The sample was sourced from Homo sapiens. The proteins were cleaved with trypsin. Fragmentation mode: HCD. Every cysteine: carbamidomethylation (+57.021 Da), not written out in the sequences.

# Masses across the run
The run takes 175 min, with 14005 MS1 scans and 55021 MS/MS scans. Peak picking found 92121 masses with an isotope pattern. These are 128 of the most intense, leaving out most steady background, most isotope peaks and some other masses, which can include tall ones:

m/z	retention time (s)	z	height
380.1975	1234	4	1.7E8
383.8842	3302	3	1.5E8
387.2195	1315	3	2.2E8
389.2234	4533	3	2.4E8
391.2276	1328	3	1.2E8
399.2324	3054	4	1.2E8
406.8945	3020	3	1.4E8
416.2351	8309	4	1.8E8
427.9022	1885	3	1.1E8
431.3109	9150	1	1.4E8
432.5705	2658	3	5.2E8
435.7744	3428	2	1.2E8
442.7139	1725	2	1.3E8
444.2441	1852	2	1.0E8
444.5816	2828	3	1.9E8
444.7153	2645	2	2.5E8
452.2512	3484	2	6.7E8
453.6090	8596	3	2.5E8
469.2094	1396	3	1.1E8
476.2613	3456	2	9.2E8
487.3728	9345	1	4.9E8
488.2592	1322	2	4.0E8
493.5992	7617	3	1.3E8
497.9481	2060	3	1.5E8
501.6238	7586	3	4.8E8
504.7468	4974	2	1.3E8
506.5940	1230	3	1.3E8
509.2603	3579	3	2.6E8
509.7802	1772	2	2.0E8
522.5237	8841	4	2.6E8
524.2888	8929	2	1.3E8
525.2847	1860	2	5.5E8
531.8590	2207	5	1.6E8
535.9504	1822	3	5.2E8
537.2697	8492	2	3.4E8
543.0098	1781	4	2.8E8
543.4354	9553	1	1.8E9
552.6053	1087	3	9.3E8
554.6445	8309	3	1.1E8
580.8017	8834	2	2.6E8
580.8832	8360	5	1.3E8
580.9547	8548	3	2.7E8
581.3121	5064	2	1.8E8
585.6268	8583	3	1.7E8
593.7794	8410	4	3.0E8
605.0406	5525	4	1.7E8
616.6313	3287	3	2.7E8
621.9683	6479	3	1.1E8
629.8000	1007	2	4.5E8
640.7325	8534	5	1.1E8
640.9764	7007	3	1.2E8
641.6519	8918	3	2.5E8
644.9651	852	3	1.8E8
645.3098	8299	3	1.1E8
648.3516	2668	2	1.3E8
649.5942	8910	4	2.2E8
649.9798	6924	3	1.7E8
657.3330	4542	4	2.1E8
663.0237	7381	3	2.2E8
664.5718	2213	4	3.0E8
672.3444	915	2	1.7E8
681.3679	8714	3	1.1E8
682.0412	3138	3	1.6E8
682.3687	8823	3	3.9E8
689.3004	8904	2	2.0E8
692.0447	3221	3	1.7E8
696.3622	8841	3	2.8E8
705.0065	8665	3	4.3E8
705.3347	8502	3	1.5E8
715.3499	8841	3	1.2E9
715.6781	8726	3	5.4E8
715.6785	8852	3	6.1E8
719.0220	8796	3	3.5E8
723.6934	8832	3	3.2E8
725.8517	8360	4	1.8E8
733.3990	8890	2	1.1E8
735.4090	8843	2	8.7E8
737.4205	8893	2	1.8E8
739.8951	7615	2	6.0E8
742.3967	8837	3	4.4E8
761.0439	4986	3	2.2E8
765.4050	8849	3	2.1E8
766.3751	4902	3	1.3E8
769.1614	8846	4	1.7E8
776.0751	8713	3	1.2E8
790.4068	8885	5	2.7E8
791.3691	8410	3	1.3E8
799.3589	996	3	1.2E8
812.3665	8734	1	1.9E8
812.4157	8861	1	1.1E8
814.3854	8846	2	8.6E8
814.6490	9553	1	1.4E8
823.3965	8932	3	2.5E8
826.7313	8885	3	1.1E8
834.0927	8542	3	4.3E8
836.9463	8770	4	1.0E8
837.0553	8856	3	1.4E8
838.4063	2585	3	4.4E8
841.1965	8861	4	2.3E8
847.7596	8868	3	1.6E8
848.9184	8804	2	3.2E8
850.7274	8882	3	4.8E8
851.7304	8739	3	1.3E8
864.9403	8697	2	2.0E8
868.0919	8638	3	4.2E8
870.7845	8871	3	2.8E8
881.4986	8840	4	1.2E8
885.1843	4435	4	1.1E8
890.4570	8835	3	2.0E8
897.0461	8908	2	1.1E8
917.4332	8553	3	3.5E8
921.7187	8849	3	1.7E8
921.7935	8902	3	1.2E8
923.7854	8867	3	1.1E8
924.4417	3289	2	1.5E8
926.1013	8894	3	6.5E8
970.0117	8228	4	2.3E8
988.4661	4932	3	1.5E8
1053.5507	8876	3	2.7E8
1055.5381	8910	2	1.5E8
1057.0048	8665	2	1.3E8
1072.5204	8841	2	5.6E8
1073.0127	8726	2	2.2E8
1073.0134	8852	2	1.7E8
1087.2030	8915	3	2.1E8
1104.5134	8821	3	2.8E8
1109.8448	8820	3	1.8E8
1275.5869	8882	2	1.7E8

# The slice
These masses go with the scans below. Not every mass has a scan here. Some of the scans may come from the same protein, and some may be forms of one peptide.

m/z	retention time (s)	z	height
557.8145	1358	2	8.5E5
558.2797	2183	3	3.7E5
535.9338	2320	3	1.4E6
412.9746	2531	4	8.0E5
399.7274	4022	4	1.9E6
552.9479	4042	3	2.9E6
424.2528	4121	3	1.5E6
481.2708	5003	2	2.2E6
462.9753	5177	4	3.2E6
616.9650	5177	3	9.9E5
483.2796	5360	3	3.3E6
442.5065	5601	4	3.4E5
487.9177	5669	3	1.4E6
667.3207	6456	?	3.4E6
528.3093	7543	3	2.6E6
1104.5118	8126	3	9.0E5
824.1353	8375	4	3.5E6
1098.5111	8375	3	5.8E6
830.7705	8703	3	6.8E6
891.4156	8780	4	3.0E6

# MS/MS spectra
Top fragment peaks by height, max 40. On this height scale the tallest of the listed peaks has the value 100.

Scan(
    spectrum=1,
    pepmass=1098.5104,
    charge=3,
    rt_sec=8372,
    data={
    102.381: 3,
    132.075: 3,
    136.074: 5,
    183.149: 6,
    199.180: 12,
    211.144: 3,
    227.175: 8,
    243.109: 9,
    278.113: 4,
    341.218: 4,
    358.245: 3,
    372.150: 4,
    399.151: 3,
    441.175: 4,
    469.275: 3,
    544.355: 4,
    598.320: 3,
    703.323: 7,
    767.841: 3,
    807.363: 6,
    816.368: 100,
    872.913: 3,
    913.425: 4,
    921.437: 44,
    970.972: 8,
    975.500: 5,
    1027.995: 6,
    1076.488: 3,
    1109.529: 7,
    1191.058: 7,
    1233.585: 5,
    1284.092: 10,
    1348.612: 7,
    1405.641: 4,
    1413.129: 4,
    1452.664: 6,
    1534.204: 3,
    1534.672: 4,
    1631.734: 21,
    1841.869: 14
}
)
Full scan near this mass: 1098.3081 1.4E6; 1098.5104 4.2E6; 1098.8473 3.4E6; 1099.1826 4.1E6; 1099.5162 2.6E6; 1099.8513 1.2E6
Peak identities:
mz,ion
544.355,y4
975.500,y8
1233.585,y10
1348.612,y11
1405.641,y12
703.323,y12^2+
1534.672,y13
767.841,y13^2+
1631.734,y14
816.368,y14^2+
872.913,y15^2+
1841.869,y16
921.437,y16^2+
970.972,y17^2+
1027.995,y18^2+
1109.529,y19^2+
1191.058,y20^2+
1284.092,y22^2+
1413.129,y24^2+
227.175,b2
341.218,b3
469.275,b4
598.320,b5
913.425,b8
1076.488,b9
1452.664,b12
807.363,y14-H2O^2+
199.180,a2
183.149,PI-CO internal
211.144,PI internal
243.109,NQ internal
278.113,YN internal
372.150,NQE internal
399.151,PEGD internal
441.175,YYN internal
136.074,Imm-Y
Putative peptide: LLNQEEGEYYNVPIPEGDEEGNMELRQK
Confidence in the match: 99%
Source protein: Protein kinase C alpha type (PRKCA, P17252)

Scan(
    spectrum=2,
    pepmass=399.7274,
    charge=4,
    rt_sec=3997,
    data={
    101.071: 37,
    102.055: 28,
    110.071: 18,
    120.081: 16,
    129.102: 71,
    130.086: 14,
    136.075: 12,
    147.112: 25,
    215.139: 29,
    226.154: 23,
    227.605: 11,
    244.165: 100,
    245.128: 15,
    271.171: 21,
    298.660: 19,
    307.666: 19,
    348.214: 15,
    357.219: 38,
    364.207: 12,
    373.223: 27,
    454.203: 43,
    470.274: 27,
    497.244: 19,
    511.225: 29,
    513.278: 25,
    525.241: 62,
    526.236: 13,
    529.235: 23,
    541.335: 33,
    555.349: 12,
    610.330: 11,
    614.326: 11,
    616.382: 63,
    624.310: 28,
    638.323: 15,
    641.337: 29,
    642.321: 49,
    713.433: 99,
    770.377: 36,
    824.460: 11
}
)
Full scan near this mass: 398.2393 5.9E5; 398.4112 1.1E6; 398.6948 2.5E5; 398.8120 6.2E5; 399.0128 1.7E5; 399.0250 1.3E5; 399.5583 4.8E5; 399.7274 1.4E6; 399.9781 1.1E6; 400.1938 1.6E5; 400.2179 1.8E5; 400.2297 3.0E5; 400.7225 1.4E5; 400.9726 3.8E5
Peak identities:
mz,ion
147.112,y1
244.165,y2
616.382,y5
713.433,y6
357.219,y6^2+
513.278,b4
642.321,b5
129.102,y1-H2O
130.086,y1-NH3
226.154,y2-H2O
824.460,y7-NH3
624.310,b5-H2O
215.139,a2
614.326,a5
245.128,PF internal
373.223,PFK internal
470.274,PPFK internal
529.235,ENRE internal
101.071,Imm-Q
102.055,Imm-E
120.081,Imm-F
Putative peptide: LENREIQPPFKPK
Confidence in the match: 99%
Source protein: Protein kinase C alpha type (PRKCA, P17252)

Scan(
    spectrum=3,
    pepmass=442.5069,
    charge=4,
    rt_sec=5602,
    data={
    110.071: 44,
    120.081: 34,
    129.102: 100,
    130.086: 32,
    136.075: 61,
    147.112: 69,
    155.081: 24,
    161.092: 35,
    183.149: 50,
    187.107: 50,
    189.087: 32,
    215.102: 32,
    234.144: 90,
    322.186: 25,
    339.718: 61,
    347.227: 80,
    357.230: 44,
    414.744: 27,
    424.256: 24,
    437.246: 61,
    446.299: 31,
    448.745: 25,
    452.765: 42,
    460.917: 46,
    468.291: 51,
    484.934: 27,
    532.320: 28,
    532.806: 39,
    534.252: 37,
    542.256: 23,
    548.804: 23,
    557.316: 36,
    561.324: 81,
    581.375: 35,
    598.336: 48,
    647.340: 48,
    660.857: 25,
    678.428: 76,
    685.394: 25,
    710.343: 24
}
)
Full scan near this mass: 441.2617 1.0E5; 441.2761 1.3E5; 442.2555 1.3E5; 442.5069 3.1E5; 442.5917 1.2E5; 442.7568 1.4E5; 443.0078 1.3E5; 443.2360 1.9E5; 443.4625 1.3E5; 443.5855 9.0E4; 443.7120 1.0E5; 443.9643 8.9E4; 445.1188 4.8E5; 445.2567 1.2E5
Peak identities:
mz,ion
147.112,y1
234.144,y2
347.227,y3
446.299,y4
561.324,y5
414.744,y8^2+
189.087,b2
660.857,b13^2+
129.102,y1-H2O
130.086,y1-NH3
161.092,a2
Putative peptide: TSGPEKKPIPGIDVLSK with an M+1 precursor
Confidence in the match: 90%
Source protein: Tyrosine-protein phosphatase non-receptor type 13 (PTPN13, Q12923)

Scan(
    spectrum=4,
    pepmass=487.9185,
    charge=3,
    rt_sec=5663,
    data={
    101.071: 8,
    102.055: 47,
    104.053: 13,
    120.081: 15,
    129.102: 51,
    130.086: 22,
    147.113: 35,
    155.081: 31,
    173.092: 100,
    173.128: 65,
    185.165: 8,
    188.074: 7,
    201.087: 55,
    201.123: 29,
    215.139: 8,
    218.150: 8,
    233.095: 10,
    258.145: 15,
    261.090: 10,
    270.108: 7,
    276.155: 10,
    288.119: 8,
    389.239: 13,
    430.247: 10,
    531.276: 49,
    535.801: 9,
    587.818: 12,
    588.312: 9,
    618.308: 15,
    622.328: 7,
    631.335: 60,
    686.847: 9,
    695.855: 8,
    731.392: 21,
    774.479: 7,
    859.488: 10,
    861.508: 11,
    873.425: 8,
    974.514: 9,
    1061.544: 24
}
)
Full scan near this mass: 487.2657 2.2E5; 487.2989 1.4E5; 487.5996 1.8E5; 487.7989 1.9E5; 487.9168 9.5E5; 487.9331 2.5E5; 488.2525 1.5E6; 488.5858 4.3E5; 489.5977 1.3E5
Peak identities:
mz,ion
147.113,y1
276.155,y2
389.239,y3
618.308,y5
731.392,y6
859.488,y7
430.247,y7^2+
974.514,y8
1061.544,y9
531.276,y9^2+
587.818,y10^2+
631.335,y11^2+
695.855,y12^2+
201.087,b2
288.119,b3
129.102,y1-H2O
130.086,y1-NH3
258.145,y2-H2O
622.328,y11-H2O^2+
686.847,y12-H2O^2+
270.108,b3-H2O
173.092,a2
173.128,SL-CO internal
201.123,SL internal
102.055,Imm-E
Putative peptide: AESLSDKLNDLEK
Confidence in the match: 99%
Source protein: Citron Rho-interacting kinase (CIT, O14578)

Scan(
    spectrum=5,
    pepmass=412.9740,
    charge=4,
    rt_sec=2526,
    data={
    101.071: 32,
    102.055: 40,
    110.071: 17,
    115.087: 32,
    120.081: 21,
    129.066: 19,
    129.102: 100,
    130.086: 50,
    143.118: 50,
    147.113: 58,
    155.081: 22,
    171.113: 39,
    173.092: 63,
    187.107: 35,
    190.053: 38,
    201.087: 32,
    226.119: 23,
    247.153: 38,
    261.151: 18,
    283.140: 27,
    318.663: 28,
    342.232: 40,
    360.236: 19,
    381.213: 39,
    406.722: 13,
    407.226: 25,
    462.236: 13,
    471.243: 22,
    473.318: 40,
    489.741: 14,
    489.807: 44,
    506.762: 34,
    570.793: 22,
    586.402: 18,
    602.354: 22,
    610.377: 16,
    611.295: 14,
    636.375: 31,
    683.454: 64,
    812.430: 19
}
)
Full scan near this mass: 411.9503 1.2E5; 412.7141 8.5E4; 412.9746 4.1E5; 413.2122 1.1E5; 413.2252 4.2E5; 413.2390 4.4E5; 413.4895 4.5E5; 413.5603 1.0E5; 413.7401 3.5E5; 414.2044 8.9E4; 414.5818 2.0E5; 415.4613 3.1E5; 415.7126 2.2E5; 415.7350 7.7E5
Peak identities:
mz,ion
147.113,y1
610.377,y5
812.430,y7
406.722,y7^2+
471.243,y8^2+
506.762,y9^2+
570.793,y11^2+
171.113,b2
129.102,y1-H2O
130.086,y1-NH3
462.236,y8-H2O^2+
143.118,a2
283.140,PQG internal
101.071,Imm-Q
102.055,Imm-E
110.071,Imm-H
Putative peptide: AVIPQGAAESDGRIHK
Confidence in the match: 90%
Source protein: Tyrosine-protein phosphatase non-receptor type 13 (PTPN13, Q12923)
Likely also present: AEQSKQPPTPLLGRK, 4+, precursor 413.24. Ions: b2 201.087, y3 360.236, y4 473.318, y5 586.402, y6 683.454

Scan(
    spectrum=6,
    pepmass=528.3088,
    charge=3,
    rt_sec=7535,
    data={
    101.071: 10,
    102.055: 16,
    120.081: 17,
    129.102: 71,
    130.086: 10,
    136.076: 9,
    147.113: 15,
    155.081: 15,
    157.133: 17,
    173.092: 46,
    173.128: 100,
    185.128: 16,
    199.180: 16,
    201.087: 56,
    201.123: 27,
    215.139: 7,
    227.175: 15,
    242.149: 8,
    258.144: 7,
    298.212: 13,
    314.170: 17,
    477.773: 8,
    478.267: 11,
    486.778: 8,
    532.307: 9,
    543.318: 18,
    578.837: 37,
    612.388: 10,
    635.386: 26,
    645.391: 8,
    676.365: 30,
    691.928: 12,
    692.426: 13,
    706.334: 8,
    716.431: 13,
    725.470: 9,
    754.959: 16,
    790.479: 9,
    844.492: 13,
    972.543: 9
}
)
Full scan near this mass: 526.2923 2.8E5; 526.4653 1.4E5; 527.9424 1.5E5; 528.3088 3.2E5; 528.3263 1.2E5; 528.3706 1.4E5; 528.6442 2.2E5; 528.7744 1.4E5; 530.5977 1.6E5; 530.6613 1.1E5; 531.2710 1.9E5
Peak identities:
mz,ion
147.113,y1
532.307,y4
645.391,y5
716.431,y6
844.492,y7
972.543,y8
486.778,y8^2+
543.318,y9^2+
578.837,y10^2+
635.386,y11^2+
691.928,y12^2+
201.087,b2
314.170,b3
129.102,y1-H2O
130.086,y1-NH3
258.144,y2-NH3
477.773,y8-H2O^2+
478.267,y8-NH3^2+
173.092,a2
157.133,LA-CO internal
185.128,LA internal
199.180,IL-CO internal
227.175,IL internal
242.149,LQ internal
298.212,ILA internal
101.071,Imm-Q
102.055,Imm-E
692.426,y12^2+ isotope
Putative peptide: AEILALQQALKEQK
Confidence in the match: 99%
Source protein: Citron Rho-interacting kinase (CIT, O14578)

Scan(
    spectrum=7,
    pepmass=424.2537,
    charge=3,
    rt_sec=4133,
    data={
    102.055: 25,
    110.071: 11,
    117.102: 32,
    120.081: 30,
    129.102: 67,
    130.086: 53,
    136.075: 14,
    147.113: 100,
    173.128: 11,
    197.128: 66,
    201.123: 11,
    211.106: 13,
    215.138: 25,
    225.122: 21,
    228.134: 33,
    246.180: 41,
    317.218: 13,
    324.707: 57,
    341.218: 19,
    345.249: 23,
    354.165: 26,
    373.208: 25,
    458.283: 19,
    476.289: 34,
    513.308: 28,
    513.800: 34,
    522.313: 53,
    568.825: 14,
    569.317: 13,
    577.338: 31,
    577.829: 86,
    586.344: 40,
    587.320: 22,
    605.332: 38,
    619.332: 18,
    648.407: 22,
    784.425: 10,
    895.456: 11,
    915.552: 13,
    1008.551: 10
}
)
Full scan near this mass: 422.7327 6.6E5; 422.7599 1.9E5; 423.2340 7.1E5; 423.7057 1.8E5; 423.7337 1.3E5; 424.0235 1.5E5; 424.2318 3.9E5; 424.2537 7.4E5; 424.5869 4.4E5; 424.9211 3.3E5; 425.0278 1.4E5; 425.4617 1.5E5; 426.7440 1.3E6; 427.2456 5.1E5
Peak identities:
mz,ion
147.113,y1
317.218,y3
915.552,y8
458.283,y8^2+
522.313,y9^2+
586.344,y10^2+
228.134,b2
129.102,y1-H2O
130.086,y1-NH3
513.308,y9-H2O^2+
513.800,y9-NH3^2+
577.338,y10-H2O^2+
577.829,y10-NH3^2+
211.106,b2-NH3
173.128,SI-CO internal
201.123,SI internal
102.055,Imm-E
Putative peptide: VQQLERSIGLK
Confidence in the match: 99%
Source protein: TNF receptor-associated factor 2 (TRAF2, Q12933)

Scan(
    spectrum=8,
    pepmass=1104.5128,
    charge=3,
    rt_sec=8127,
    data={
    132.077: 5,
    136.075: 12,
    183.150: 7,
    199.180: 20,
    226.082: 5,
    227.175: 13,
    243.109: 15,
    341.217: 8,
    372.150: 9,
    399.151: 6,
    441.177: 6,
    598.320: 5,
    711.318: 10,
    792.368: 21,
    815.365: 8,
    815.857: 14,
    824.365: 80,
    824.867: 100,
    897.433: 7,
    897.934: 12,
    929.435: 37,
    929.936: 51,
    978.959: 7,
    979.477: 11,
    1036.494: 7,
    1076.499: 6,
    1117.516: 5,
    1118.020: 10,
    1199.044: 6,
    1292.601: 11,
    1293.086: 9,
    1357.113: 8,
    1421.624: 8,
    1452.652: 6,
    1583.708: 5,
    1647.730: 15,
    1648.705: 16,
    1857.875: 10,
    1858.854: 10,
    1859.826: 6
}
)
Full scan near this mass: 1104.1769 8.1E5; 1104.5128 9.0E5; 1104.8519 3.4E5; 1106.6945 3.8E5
Peak identities:
mz,ion
1421.624,y12
711.318,y12^2+
1647.730,y14
824.365,y14^2+
1857.875,y16
929.435,y16^2+
978.959,y17^2+
1117.516,y19^2+
1199.044,y20^2+
227.175,b2
341.217,b3
598.320,b5
1076.499,b9
1452.652,b12
792.368,y14-CH4SO^2+
815.365,y14-H2O^2+
815.857,y14-NH3^2+
897.433,y16-CH4SO^2+
199.180,a2
243.109,NQ internal
372.150,NQE internal
399.151,PEGD internal
441.177,YYN internal
136.075,Imm-Y
824.867,y14^2+ isotope
897.934,y16-CH4SO^2+ isotope
929.936,y16^2+ isotope
1118.020,y19^2+ isotope
Putative peptide: LLNQEEGEYYNVPIPEGDEEGNM[Oxidation]ELRQK with an M+2 precursor
Confidence in the match: 90%
Source protein: Protein kinase C alpha type (PRKCA, P17252)

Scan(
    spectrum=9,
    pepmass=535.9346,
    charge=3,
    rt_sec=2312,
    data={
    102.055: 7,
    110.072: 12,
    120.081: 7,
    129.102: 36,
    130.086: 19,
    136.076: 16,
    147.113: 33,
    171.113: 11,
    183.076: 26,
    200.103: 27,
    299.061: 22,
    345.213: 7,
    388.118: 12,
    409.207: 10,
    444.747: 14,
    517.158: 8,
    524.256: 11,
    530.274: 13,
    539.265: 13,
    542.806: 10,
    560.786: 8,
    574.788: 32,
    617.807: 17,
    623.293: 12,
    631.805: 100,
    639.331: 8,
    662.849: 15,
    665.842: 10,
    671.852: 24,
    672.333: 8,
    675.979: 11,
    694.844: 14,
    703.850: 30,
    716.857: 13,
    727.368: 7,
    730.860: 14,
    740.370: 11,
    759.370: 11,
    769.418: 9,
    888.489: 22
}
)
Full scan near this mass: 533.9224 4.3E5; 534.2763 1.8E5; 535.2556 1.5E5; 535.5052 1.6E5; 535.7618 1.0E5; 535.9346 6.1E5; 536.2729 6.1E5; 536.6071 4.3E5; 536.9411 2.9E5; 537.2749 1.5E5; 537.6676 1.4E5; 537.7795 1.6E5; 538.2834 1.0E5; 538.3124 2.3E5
Peak identities:
mz,ion
147.113,y1
888.489,y7
444.747,y7^2+
639.331,y10^2+
703.850,y11^2+
200.103,b2
129.102,y1-H2O
130.086,y1-NH3
671.852,y11-CH4SO^2+
694.844,y11-H2O^2+
759.370,y12-NH3^2+
183.076,b2-NH3
102.055,Imm-E
Putative peptide: AQEEM[Oxidation]ISELRQQK
Confidence in the match: 90%
Source protein: Citron Rho-interacting kinase (CIT, O14578)

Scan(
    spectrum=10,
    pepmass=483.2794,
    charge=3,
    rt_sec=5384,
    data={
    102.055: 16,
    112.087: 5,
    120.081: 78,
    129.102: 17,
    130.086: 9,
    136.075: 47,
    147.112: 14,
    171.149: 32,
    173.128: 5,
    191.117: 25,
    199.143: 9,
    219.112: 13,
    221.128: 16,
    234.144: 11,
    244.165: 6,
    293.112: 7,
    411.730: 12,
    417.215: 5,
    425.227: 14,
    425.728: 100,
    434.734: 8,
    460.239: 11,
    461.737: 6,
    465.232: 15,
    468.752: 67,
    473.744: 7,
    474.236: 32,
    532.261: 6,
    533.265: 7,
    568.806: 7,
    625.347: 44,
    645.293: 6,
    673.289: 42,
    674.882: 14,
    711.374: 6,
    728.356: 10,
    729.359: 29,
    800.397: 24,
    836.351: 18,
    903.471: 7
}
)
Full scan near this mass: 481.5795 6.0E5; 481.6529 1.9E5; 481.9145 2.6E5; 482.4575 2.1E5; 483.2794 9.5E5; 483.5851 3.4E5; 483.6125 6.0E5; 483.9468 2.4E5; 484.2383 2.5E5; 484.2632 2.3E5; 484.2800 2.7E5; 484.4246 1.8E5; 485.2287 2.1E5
Peak identities:
mz,ion
147.112,y1
234.144,y2
568.806,y9^2+
625.347,y10^2+
674.882,y11^2+
199.143,b2
129.102,y1-H2O
130.086,y1-NH3
171.149,a2
102.055,Imm-E
112.087,Imm-R-NH3
136.075,Imm-Y
Putative peptide: VVILRYNENLSK
Confidence in the match: 90%
Source protein: Citron Rho-interacting kinase (CIT, O14578)

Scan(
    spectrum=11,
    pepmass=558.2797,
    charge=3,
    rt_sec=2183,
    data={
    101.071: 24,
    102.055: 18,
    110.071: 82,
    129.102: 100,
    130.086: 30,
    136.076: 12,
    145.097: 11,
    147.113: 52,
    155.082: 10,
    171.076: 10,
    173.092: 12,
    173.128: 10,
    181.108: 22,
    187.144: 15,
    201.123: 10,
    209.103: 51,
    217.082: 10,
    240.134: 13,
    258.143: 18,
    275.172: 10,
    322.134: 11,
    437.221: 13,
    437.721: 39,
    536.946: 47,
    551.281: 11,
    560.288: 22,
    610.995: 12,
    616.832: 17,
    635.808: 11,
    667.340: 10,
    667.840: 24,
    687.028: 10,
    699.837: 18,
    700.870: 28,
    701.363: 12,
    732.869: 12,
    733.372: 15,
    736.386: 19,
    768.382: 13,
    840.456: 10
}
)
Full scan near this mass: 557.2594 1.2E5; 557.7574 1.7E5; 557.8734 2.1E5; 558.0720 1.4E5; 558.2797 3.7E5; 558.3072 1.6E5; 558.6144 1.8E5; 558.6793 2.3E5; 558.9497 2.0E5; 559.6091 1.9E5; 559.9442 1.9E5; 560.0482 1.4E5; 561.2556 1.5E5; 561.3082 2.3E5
Peak identities:
mz,ion
147.113,y1
275.172,y2
667.340,y11^2+
732.869,y12^2+
768.382,y13^2+
209.103,b2
635.808,b11^2+
699.837,b12^2+
129.102,y1-H2O
130.086,y1-NH3
258.143,y2-NH3
700.870,y12-CH4SO^2+
736.386,y13-CH4SO^2+
322.134,b3-H2O
181.108,a2
536.946,parent-CH4SO^3+
101.071,Imm-Q
102.055,Imm-E
110.071,Imm-H
733.372,y12^2+ isotope
Putative peptide: HAMLEM[Oxidation]NARSLQQK
Confidence in the match: 90%
Source protein: Citron Rho-interacting kinase (CIT, O14578)

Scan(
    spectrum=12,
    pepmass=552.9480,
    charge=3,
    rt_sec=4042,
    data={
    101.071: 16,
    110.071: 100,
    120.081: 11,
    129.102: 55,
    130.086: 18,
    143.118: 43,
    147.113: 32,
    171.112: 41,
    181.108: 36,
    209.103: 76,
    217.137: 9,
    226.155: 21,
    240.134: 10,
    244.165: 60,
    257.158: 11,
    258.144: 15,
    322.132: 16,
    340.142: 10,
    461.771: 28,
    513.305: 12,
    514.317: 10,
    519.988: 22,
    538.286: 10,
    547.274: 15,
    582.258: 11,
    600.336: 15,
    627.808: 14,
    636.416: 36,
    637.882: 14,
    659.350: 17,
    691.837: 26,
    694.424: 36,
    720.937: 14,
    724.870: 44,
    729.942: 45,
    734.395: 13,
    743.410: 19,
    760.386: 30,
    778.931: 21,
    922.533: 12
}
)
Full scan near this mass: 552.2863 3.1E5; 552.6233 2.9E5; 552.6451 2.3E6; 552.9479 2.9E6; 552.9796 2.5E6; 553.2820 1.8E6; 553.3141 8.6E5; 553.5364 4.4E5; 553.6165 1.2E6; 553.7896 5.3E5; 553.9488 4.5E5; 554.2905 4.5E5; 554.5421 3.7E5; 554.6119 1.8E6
Relative to scan 11, this peptide measures about 16.00 Da lighter. The peaks in common include that scan's b2 and y1. Shifted by that mass, divided by the ion's charge: scan 11's b11^2+ to 627.808, b12^2+ to 691.837, y11^2+ to 659.350, y12^2+ to 724.870, y13^2+ to 760.386.
Peak identities:
mz,ion
147.113,y1
538.286,y9^2+
659.350,y11^2+
724.870,y12^2+
760.386,y13^2+
209.103,b2
340.142,b3
627.808,b11^2+
691.837,b12^2+
129.102,y1-H2O
130.086,y1-NH3
258.144,y2-NH3
322.132,b3-H2O
181.108,a2
547.274,parent-NH3^3+
101.071,Imm-Q
110.071,Imm-H
Putative peptide: HAMLEMNARSLQQK
Confidence in the match: 99%
Source protein: Citron Rho-interacting kinase (CIT, O14578)

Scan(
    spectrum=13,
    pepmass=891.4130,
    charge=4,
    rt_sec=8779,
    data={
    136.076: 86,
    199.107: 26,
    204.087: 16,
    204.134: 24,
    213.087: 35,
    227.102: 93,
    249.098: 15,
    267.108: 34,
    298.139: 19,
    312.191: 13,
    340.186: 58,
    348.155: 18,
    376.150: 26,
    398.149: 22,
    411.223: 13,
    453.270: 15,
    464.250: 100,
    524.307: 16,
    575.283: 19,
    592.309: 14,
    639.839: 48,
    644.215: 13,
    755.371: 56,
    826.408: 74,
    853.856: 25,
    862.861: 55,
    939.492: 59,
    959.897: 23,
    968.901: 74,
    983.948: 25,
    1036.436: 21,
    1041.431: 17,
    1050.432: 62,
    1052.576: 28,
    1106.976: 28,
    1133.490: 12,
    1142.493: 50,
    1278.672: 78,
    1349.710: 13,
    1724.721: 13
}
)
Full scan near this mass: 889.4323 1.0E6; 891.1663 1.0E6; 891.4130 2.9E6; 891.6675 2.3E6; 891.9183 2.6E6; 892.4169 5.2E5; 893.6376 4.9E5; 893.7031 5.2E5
Peak identities:
mz,ion
204.134,y2
464.250,y4
592.309,y5
755.371,y6
826.408,y7
939.492,y8
1052.576,y9
1278.672,y11
639.839,y11^2+
1349.710,y12
267.108,b2
398.149,b3
644.215,b5
1724.721,b15
862.861,b15^2+
968.901,b17^2+
1050.432,b18^2+
1106.976,b19^2+
1142.493,b20^2+
575.283,y5-NH3
249.098,b2-H2O
853.856,b15-H2O^2+
959.897,b17-H2O^2+
1041.431,b18-H2O^2+
1133.490,b20-H2O^2+
199.107,TP internal
213.087,PD internal
227.102,PE internal
298.139,APE internal
340.186,PEI internal
376.150,PDY internal
411.223,IAPE internal
453.270,PEII internal
524.307,PEIIA internal
136.076,Imm-Y
Putative peptide: EHMMDGVTTRTFCGTPDYIAPEIIAYQPYGK with an M+1 precursor
Confidence in the match: 99%
Source protein: Protein kinase C alpha type (PRKCA, P17252)

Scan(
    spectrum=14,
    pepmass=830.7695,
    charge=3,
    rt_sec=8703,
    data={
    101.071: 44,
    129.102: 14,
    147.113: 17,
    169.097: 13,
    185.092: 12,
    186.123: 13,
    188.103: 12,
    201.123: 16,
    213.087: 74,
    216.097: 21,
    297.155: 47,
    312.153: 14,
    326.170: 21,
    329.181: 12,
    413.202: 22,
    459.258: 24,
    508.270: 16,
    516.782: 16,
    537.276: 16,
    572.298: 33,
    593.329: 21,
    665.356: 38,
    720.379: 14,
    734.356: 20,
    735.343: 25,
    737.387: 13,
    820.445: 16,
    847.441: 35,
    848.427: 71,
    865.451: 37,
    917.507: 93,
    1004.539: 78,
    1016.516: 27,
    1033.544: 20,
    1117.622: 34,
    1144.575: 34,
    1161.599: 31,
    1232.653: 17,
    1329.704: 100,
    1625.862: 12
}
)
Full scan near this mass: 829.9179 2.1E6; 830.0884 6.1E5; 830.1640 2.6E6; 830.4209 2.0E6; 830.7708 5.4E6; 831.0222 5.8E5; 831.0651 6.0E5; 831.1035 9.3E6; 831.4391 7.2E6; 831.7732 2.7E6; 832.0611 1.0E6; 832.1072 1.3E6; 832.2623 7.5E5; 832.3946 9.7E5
Peak identities:
mz,ion
147.113,y1
593.329,y5
917.507,y8
459.258,y8^2+
1004.539,y9
1117.622,y10
1232.653,y11
1329.704,y12
665.356,y12^2+
1625.862,y15
216.097,b2
329.181,b3
865.451,b8
1033.544,b10
1161.599,b11
129.102,y1-H2O
720.379,y13-H2O^2+
312.153,b3-NH3
734.356,b7-H2O
735.343,b7-NH3
847.441,b8-H2O
848.427,b8-NH3
1016.516,b10-NH3
508.270,b10-H2O^2+
1144.575,b11-NH3
572.298,b11-H2O^2+
101.071,a1
188.103,a2
169.097,PA internal
185.092,SP internal
201.123,SL internal
213.087,PD internal
297.155,PAQ internal
326.170,PDI internal
413.202,PDIS internal
Putative peptide: QSLAQSHLPAQPDISPNIFEAVK
Confidence in the match: 99%
Source protein: Citron Rho-interacting kinase (CIT, O14578)

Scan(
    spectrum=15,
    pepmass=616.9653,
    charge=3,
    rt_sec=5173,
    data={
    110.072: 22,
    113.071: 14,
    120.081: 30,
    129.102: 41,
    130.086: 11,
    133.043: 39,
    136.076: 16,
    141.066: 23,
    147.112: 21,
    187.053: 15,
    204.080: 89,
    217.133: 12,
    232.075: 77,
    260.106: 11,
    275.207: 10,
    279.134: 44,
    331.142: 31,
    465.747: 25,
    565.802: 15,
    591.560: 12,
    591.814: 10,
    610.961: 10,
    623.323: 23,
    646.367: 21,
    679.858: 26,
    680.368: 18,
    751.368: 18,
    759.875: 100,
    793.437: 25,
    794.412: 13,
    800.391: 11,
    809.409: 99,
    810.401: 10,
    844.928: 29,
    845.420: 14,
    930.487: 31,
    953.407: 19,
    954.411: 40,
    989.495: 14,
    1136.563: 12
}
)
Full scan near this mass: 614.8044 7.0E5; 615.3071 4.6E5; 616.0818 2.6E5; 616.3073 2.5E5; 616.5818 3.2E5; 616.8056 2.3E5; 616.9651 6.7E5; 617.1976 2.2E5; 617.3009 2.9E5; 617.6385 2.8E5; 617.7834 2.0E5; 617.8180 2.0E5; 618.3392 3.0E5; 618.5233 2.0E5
Peak identities:
mz,ion
147.112,y1
646.367,y6
930.487,y8
465.747,y8^2+
565.802,y10^2+
623.323,y11^2+
679.858,y12^2+
759.875,y13^2+
809.409,y14^2+
844.928,y15^2+
232.075,b2
331.142,b3
129.102,y1-H2O
130.086,y1-NH3
751.368,y13-NH3^2+
133.043,a1
204.080,a2
610.961,parent-H2O^3+
260.106,VC internal
110.072,Imm-H
120.081,Imm-F
Putative peptide: CAVCLDTVHFGRQASK
Confidence in the match: 99%
Source protein: Citron Rho-interacting kinase (CIT, O14578)

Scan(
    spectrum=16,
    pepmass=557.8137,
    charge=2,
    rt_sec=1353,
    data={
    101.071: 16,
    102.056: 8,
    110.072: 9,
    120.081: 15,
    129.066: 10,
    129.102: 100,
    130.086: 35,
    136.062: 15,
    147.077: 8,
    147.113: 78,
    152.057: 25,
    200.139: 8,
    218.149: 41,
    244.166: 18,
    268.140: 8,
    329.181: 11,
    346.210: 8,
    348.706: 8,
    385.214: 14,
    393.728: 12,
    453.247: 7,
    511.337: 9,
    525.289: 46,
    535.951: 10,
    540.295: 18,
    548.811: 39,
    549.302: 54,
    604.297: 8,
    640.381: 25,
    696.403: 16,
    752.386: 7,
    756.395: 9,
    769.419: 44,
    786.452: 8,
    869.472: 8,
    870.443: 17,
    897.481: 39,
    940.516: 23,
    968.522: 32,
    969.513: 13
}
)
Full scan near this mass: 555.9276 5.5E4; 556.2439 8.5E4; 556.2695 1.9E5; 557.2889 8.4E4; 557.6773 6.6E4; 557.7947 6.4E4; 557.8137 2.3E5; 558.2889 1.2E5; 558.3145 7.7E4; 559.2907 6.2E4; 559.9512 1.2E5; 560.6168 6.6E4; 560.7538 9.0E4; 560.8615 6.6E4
Peak identities:
mz,ion
147.113,y1
218.149,y2
346.210,y3
604.297,y5
511.337,b4
640.381,b5
769.419,b6
385.214,b6^2+
897.481,b7
968.522,b8
129.102,y1-H2O
130.086,y1-NH3
200.139,y2-H2O
329.181,y3-NH3
268.140,b2-NH3
752.386,b6-NH3
101.071,a1
548.811,parent-H2O^2+
549.302,parent-NH3^2+
102.056,Imm-E
Putative peptide: QRLLEEQAK
Confidence in the match: 99%
Source protein: Citron Rho-interacting kinase (CIT, O14578)

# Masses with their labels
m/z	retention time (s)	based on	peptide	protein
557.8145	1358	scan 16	QRLLEEQAK	CIT
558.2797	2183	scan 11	HAMLEM[Oxidation]NARSLQQK	CIT
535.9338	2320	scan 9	AQEEM[Oxidation]ISELRQQK	CIT
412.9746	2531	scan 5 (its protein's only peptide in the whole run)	AVIPQGAAESDGRIHK	PTPN13 (rests on one peptide)
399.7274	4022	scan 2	LENREIQPPFKPK	PRKCA
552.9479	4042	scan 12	HAMLEMNARSLQQK	CIT
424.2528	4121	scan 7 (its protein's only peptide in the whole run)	VQQLERSIGLK	TRAF2 (rests on one peptide)
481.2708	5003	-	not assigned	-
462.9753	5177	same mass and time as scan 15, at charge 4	CAVCLDTVHFGRQASK	CIT
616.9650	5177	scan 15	CAVCLDTVHFGRQASK	CIT
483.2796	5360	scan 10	VVILRYNENLSK	CIT
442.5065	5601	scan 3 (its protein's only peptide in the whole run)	TSGPEKKPIPGIDVLSK with an M+1 precursor	PTPN13 (rests on one peptide)
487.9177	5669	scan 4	AESLSDKLNDLEK	CIT
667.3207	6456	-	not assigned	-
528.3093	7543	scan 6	AEILALQQALKEQK	CIT
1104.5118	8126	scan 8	LLNQEEGEYYNVPIPEGDEEGNM[Oxidation]ELRQK with an M+2 precursor	PRKCA
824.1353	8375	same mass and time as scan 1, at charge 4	LLNQEEGEYYNVPIPEGDEEGNMELRQK	PRKCA
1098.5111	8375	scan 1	LLNQEEGEYYNVPIPEGDEEGNMELRQK	PRKCA
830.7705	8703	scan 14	QSLAQSHLPAQPDISPNIFEAVK	CIT
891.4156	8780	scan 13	EHMMDGVTTRTFCGTPDYIAPEIIAYQPYGK with an M+1 precursor	PRKCA

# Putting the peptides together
- Scans 1, 2, 8 and 13: 3 peptides of Protein kinase C alpha type (PRKCA, P17252). These scans cover residues 277-304, 487-517 and 605-617 of its 672 residues.
- Scans 3 and 5: 2 peptides of Tyrosine-protein phosphatase non-receptor type 13 (PTPN13, Q12923). These scans cover residues 279-295 and 1399-1414 of its 2485 residues.
- Scans 4, 6, 9, 10, 11, 12, 14, 15 and 16: 8 peptides of Citron Rho-interacting kinase (CIT, O14578). These scans cover residues 804-816, 1098-1111, 1114-1126, 1128-1141, 1150-1158, 1376-1391, 1664-1686 and 1710-1721 of its 2027 residues.